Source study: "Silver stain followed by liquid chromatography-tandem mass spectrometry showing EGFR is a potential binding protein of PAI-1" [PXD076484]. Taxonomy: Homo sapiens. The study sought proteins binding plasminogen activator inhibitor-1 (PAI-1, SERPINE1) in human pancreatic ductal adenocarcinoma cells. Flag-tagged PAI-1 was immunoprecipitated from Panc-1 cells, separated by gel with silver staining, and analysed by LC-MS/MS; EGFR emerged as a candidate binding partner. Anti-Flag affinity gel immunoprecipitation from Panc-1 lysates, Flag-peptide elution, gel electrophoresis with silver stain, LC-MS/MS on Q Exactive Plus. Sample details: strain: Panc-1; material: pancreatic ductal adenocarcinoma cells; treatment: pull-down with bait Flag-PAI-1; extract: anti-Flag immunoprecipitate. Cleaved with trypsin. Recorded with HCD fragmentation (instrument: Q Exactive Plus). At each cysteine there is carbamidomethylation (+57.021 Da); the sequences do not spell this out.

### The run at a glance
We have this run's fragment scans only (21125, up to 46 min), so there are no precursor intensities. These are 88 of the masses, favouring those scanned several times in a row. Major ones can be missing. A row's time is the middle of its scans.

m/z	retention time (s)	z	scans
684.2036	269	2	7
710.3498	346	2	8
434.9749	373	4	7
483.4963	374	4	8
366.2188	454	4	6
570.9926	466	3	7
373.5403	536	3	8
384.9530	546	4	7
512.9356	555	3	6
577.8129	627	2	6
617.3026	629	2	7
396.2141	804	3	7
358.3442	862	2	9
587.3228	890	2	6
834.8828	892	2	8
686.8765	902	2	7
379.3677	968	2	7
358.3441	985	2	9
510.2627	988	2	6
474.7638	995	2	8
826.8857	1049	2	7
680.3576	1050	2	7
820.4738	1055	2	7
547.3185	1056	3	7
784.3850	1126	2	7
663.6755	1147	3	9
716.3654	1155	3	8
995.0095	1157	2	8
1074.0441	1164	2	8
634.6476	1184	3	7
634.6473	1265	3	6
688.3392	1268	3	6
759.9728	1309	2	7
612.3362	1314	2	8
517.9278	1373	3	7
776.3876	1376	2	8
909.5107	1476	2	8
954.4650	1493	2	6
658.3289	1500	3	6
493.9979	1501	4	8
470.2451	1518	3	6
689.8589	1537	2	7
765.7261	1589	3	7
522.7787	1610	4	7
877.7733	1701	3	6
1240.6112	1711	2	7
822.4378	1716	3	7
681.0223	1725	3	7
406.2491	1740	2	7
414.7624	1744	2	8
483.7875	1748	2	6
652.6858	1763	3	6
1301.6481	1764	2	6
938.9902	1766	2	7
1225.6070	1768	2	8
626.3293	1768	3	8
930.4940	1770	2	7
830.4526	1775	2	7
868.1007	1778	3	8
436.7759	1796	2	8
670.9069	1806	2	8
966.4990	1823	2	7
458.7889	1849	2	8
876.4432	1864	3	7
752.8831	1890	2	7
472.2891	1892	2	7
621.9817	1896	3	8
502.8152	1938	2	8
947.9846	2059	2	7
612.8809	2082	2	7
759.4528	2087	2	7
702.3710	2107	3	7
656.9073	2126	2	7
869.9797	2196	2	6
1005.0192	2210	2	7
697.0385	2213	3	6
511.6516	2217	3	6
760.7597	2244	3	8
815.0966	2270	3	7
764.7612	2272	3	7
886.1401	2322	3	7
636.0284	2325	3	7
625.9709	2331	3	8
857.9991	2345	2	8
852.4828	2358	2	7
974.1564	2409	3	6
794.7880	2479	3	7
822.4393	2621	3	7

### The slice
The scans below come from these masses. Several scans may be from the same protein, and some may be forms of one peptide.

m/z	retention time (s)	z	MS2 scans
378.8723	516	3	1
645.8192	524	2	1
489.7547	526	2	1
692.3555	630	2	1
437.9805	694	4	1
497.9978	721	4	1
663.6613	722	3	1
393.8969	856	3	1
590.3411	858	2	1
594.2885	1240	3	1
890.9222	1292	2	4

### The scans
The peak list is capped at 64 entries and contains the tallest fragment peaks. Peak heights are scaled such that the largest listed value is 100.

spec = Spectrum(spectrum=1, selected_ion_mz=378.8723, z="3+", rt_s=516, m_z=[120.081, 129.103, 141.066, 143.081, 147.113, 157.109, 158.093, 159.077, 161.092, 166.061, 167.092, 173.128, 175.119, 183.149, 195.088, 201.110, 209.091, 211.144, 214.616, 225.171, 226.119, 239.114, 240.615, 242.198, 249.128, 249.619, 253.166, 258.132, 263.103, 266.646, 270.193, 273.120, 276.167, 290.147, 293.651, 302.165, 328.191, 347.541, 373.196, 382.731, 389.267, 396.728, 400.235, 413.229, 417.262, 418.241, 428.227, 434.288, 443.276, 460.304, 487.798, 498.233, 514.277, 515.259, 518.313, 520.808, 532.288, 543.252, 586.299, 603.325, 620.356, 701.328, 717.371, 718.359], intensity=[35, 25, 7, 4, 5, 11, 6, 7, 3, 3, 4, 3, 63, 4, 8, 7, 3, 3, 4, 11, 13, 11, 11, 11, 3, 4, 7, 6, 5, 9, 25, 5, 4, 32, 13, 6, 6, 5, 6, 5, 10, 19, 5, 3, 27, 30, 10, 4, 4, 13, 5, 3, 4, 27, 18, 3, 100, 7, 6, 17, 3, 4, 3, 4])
Top candidate: RLFDANKDR
Reliability: firm
Fragment assignments:
mz,ion
175.12,y1
290.15,y2
418.24,y3
270.19,b2
417.26,b3
532.29,b4
266.65,b4^2
603.33,b5
302.17,b5^2
717.37,b6
157.11,y1-H2O
158.09,y1-NH3
273.12,y2-NH3
201.11,y3-NH3^2
701.33,y6-NH3
253.17,b2-NH3
400.24,b3-NH3
514.28,b4-H2O
515.26,b4-NH3
258.13,b4-NH3^2
586.30,b5-NH3
293.65,b5-NH3^2
242.20,a2
389.27,a3
373.20,parent-NH3^3
263.10,FD internal
120.08,imm F

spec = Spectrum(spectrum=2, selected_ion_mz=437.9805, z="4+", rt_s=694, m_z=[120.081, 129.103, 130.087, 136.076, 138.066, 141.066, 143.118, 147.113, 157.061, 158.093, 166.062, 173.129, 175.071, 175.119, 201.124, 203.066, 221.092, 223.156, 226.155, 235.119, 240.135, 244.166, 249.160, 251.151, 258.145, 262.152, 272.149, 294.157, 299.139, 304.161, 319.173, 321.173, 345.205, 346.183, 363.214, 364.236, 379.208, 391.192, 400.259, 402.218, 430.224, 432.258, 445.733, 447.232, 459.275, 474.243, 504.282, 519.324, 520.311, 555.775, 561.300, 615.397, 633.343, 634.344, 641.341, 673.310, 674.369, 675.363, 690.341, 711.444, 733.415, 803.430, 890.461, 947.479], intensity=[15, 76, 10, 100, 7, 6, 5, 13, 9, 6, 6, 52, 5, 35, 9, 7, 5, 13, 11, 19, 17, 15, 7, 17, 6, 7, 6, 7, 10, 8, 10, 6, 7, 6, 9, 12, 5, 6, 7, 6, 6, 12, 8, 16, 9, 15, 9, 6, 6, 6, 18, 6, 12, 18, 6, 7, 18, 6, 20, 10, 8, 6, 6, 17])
Top candidate: KPHIYYGSLEEKER
Reliability: firm
Fragment assignments:
mz,ion
175.12,y1
304.16,y2
432.26,y3
561.30,y4
690.34,y5
803.43,y6
402.22,y6^2
890.46,y7
445.73,y7^2
947.48,y8
474.24,y8^2
555.78,y9^2
226.16,b2
363.21,b3
430.22,b7^2
158.09,y1-NH3
272.15,y4-H2O^2
673.31,y5-NH3
345.21,b3-H2O
346.18,b3-NH3
459.28,b4-NH3
240.14,GSL-H2O internal
258.15,GSL internal
136.08,imm Y

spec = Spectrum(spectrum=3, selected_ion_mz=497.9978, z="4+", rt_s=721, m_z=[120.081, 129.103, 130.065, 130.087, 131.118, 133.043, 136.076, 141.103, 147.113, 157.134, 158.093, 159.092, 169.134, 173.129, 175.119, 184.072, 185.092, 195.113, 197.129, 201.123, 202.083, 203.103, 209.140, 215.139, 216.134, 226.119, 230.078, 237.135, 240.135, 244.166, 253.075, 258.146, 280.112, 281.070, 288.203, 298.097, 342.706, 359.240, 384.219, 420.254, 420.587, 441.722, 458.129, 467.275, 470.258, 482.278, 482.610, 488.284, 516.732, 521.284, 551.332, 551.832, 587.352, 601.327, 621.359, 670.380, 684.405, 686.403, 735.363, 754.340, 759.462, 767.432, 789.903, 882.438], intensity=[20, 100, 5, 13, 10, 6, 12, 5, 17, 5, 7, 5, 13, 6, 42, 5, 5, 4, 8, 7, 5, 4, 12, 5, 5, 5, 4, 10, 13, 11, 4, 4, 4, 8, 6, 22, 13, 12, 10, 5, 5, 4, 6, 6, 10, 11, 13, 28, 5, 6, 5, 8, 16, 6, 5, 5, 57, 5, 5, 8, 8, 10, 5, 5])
Top candidate: ICHCFSKDEKPVEAIR
Reliability: good
Fragment assignments:
mz,ion
175.12,y1
288.20,y2
359.24,y3
488.28,y4
587.35,y5
684.41,y6
342.71,y6^2
789.90,y13^2
158.09,y1-NH3
458.13,CHC internal
120.08,imm F
133.04,imm C(cam)

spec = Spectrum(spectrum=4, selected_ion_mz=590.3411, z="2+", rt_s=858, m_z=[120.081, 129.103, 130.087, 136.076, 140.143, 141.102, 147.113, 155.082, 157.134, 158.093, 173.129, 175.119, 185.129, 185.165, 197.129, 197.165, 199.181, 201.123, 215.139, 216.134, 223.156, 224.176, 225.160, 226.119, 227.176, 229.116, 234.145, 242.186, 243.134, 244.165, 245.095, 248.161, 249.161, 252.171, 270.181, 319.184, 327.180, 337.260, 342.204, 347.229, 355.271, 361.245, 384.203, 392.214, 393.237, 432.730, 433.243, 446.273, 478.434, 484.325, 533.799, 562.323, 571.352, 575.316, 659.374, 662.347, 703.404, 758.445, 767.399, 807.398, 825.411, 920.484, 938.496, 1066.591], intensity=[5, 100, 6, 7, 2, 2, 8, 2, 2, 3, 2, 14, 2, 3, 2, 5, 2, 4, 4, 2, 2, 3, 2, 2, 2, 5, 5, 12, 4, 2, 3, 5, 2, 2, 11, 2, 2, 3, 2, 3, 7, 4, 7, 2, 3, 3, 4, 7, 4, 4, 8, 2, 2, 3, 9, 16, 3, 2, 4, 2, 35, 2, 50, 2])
Top candidate: IKLYSESLAR
Reliability: firm
Fragment assignments:
mz,ion
175.12,y1
446.27,y4
575.32,y5
662.35,y6
825.41,y7
938.50,y8
1066.59,y9
533.80,y9^2
242.19,b2
355.27,b3
158.09,y1-NH3
807.40,y7-H2O
920.48,y8-H2O
224.18,b2-H2O
225.16,b2-NH3
337.26,b3-H2O
157.13,LA-CO internal
173.13,SL-CO internal
185.13,LA internal
201.12,SL internal
136.08,imm Y

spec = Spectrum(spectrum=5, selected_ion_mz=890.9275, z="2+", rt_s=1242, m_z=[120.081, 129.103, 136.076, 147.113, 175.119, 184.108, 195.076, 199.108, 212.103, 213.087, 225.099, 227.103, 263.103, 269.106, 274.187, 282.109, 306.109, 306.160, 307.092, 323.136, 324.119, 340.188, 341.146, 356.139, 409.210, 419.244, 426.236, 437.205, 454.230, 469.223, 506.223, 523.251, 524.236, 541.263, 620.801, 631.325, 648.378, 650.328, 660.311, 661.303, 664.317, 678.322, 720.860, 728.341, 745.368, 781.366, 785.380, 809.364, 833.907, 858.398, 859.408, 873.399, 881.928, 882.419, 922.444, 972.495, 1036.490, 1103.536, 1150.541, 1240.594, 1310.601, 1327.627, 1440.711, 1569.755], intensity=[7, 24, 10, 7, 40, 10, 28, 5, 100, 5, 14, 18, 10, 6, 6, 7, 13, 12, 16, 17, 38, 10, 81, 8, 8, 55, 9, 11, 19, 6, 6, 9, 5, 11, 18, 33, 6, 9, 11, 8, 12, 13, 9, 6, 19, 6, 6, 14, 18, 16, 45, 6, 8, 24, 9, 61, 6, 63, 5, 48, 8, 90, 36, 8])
Top candidate: NPEISHMLNNPDIMR
Reliability: firm
Fragment assignments:
mz,ion
175.12,y1
306.16,y2
419.24,y3
631.33,y5
745.37,y6
859.41,y7
972.50,y8
1103.54,y9
1240.59,y10
620.80,y10^2
1327.63,y11
664.32,y11^2
1440.71,y12
720.86,y12^2
1569.76,y13
785.38,y13^2
833.91,y14^2
212.10,b2
341.15,b3
454.23,b4
541.26,b5
678.32,b6
809.36,b7
922.44,b8
1036.49,b9
1150.54,b10
728.34,y6-NH3
1310.60,y11-NH3
195.08,b2-NH3
323.14,b3-H2O
324.12,b3-NH3
437.21,b4-NH3
523.25,b5-H2O
524.24,b5-NH3
660.31,b6-H2O
184.11,a2
426.24,a4
650.33,a6
781.37,a7
881.93,parent-H2O^2
882.42,parent-NH3^2
199.11,PE-CO internal
213.09,PD internal
225.10,SH internal
227.10,PE internal
269.11,HM internal
340.19,PEI internal
356.14,SHM internal
469.22,ISHM internal

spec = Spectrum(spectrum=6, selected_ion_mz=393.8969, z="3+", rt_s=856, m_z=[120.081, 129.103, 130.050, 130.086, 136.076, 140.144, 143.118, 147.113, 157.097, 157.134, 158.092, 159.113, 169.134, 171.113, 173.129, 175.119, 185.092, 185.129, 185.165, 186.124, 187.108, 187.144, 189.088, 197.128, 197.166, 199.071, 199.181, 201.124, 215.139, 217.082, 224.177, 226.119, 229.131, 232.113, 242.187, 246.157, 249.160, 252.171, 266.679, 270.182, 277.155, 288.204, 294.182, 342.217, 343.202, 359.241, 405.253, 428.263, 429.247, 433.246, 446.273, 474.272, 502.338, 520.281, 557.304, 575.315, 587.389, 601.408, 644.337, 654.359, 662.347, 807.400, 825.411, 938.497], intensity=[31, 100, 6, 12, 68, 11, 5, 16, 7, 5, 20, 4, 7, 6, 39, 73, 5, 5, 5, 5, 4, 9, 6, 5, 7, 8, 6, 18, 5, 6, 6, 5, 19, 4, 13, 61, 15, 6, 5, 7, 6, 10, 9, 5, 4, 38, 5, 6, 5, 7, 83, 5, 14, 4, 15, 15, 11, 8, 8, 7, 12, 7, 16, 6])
Same neutral mass as scan 4, in a different charge state and at about the same time. Recurring here: scan 4's b2, y1, y4, y5, y6, y7 and y8.
Top candidate: IKLYSESLAR
Reliability: firm
Fragment assignments:
mz,ion
175.12,y1
246.16,y2
359.24,y3
446.27,y4
575.32,y5
662.35,y6
825.41,y7
938.50,y8
242.19,b2
158.09,y1-NH3
229.13,y2-NH3
342.22,y3-NH3
428.26,y4-H2O
429.25,y4-NH3
557.30,y5-H2O
644.34,y6-H2O
807.40,y7-H2O
224.18,b2-H2O
169.13,b3-H2O^2
294.18,b5-H2O^2
157.13,LA-CO internal
173.13,SL-CO internal
185.13,LA internal
189.09,SE-CO internal
199.07,SE-H2O internal
201.12,SL internal
217.08,SE internal
249.16,LY-CO internal
277.16,LY internal
405.25,KLY internal
136.08,imm Y

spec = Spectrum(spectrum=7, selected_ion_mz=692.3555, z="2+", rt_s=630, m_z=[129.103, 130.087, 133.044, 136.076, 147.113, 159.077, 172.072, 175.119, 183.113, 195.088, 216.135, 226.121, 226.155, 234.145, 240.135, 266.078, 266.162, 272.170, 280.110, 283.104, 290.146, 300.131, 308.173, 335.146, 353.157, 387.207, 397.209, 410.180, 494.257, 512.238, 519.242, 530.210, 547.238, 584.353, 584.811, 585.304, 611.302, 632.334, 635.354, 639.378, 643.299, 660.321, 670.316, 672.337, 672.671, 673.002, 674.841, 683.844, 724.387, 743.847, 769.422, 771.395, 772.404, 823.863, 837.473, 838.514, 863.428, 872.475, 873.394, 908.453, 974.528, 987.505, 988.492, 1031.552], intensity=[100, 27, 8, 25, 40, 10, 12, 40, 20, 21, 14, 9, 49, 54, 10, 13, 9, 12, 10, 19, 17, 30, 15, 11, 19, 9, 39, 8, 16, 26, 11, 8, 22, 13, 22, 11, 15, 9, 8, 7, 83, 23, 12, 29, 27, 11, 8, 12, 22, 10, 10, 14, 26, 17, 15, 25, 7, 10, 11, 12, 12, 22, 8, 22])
Top candidate: TNHGHILVDYSK
Reliability: firm
Fragment assignments:
mz,ion
147.11,y1
234.15,y2
397.21,y3
512.24,y4
611.30,y5
724.39,y6
837.47,y7
974.53,y8
1031.55,y9
584.81,y10^2
353.16,b3
410.18,b4
547.24,b5
660.32,b6
387.21,b7^2
872.48,b8
987.51,b9
494.26,b9^2
129.10,y1-H2O
130.09,y1-NH3
216.14,y2-H2O
335.15,b3-H2O
530.21,b5-NH3
643.30,b6-NH3
519.24,a5
683.84,parent-NH3^2
195.09,HG internal
308.17,GHI internal
136.08,imm Y

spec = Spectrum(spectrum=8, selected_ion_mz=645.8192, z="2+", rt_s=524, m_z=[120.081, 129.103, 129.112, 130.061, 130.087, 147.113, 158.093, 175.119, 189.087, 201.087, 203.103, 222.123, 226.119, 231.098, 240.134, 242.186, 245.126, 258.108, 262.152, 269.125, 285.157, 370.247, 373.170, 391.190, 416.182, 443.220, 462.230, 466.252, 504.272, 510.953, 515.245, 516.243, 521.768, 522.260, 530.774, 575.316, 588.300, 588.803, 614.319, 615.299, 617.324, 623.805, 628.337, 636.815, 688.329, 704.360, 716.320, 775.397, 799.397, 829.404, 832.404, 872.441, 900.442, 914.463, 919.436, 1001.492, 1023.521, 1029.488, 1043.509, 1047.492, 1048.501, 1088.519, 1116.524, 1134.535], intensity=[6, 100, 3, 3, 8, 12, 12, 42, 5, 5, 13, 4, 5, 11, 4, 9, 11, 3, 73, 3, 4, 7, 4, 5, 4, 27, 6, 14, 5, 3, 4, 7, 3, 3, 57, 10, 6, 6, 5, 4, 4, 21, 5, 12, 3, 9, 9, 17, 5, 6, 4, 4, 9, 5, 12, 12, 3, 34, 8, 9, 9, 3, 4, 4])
Top candidate: TEERAELAESR
Reliability: firm
Fragment assignments:
mz,ion
175.12,y1
262.15,y2
391.19,y3
462.23,y4
575.32,y5
704.36,y6
775.40,y7
466.25,y8^2
530.77,y9^2
231.10,b2
516.24,b4
716.32,b6
829.40,b7
900.44,b8
1029.49,b9
515.25,b9^2
1116.52,b10
158.09,y1-NH3
245.13,y2-NH3
914.46,y8-NH3
1043.51,y9-NH3
521.77,y9-H2O^2
522.26,y9-NH3^2
203.10,a2
688.33,a6
1001.49,a9
1088.52,a10
636.82,parent-H2O^2
201.09,AE internal
129.11,imm R

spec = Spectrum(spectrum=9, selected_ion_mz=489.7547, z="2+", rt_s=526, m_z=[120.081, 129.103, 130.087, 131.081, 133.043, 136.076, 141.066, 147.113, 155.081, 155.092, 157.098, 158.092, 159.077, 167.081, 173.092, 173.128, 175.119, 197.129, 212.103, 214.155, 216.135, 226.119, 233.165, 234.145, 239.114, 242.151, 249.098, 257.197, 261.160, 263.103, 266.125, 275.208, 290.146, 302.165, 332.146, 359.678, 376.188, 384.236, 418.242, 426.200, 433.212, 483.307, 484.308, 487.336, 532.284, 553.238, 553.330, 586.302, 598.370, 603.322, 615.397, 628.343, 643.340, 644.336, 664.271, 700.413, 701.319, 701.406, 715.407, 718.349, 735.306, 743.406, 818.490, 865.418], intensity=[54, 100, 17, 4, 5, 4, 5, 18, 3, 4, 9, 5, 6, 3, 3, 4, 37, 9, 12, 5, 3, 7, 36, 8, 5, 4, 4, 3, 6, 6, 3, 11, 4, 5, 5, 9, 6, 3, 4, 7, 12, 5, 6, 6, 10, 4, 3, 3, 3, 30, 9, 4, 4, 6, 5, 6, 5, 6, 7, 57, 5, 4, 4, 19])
Relative to scan 1, the neutral mass is about 156.10 Da lighter. Recurring here: scan 1's y1, y2 and y3. Shifted by that mass: scan 1's b3 to 261.16 (b2 here), b4 to 376.19 (b3 here).
Top candidate: LFDANKDR
Reliability: firm
Fragment assignments:
mz,ion
175.12,y1
290.15,y2
418.24,y3
532.28,y4
603.32,y5
302.17,y5^2
718.35,y6
359.68,y6^2
865.42,y7
433.21,y7^2
261.16,b2
376.19,b3
158.09,y1-NH3
701.32,y6-NH3
233.17,a2
263.10,FD internal
120.08,imm F

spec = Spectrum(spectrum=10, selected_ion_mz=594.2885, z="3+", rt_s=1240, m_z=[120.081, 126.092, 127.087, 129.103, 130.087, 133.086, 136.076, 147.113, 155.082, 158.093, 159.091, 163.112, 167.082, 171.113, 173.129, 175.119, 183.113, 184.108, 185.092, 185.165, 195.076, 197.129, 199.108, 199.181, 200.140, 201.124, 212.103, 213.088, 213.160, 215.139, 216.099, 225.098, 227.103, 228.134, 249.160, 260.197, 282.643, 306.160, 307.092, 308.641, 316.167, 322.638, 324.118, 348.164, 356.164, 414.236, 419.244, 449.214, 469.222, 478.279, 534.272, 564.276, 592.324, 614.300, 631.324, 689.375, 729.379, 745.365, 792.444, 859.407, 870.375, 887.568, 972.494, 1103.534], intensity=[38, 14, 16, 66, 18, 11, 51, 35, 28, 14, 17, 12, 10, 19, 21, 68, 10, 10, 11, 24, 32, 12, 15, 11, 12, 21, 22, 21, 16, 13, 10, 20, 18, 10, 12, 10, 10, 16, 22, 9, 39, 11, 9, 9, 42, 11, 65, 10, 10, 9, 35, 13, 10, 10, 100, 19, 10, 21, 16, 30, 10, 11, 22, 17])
Same neutral mass as scan 5, in a different charge state and at about the same time. The peaks in common include scan 5's y1, y2, y3, y5, y6, y7, y8 and y9.
Top candidate: NPEISHMLNNPDIMR
Reliability: firm
Fragment assignments:
mz,ion
175.12,y1
306.16,y2
419.24,y3
534.27,y4
631.32,y5
316.17,y5^2
745.37,y6
859.41,y7
972.49,y8
1103.53,y9
212.10,b2
158.09,y1-NH3
614.30,y5-NH3
195.08,b2-NH3
324.12,b3-NH3
184.11,a2
469.22,ISHM internal
564.28,PEISH internal

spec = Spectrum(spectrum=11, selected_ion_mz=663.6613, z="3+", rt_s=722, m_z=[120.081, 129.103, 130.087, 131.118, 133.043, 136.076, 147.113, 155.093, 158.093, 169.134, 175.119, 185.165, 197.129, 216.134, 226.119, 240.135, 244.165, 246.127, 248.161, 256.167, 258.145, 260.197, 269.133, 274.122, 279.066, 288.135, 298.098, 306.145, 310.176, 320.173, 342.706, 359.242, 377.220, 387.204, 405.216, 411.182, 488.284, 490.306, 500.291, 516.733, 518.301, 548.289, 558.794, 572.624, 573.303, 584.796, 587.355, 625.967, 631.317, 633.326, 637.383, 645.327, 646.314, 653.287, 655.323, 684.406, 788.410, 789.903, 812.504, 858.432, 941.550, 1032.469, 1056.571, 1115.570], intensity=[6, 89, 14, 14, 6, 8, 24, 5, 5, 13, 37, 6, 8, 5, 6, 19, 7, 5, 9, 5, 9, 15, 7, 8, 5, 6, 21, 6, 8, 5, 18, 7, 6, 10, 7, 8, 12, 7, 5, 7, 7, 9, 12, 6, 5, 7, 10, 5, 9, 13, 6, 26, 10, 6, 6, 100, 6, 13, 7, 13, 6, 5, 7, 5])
The same neutral mass as scan 3, in a different charge state and at about the same time. Shared peaks include that scan's y1, y3, y4, y5, y6, y6^2 and y13^2.
Top candidate: ICHCFSKDEKPVEAIR
Reliability: firm
Fragment assignments:
mz,ion
175.12,y1
359.24,y3
488.28,y4
587.36,y5
684.41,y6
342.71,y6^2
812.50,y7
941.55,y8
1056.57,y9
789.90,y13^2
858.43,y14^2
572.62,y14^3
625.97,y15^3
274.12,b2
411.18,b3
653.29,b10^2
158.09,y1-NH3
246.13,a2
120.08,imm F
133.04,imm C(cam)

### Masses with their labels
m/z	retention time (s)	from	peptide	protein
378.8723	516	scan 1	RLFDANKDR	GPI
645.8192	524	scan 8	TEERAELAESR	TPM3 (or a close relative)
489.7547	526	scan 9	LFDANKDR	GPI
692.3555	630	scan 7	TNHGHILVDYSK	GPI
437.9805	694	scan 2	KPHIYYGSLEEKER	PRPF4
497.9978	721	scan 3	ICHCFSKDEKPVEAIR	DNAJC3
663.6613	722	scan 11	ICHCFSKDEKPVEAIR	DNAJC3
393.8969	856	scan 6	IKLYSESLAR	GDI1 (or a close relative)
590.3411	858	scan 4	IKLYSESLAR	GDI1 (or a close relative)
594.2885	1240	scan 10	NPEISHMLNNPDIMR	UBQLN1
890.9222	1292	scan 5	NPEISHMLNNPDIMR	UBQLN1

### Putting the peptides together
- Scans 1, 7 and 9: 3 peptides of Glucose-6-phosphate isomerase (GPI, P06744). These scans cover residues 28-36 and 46-57 of its 558 residues.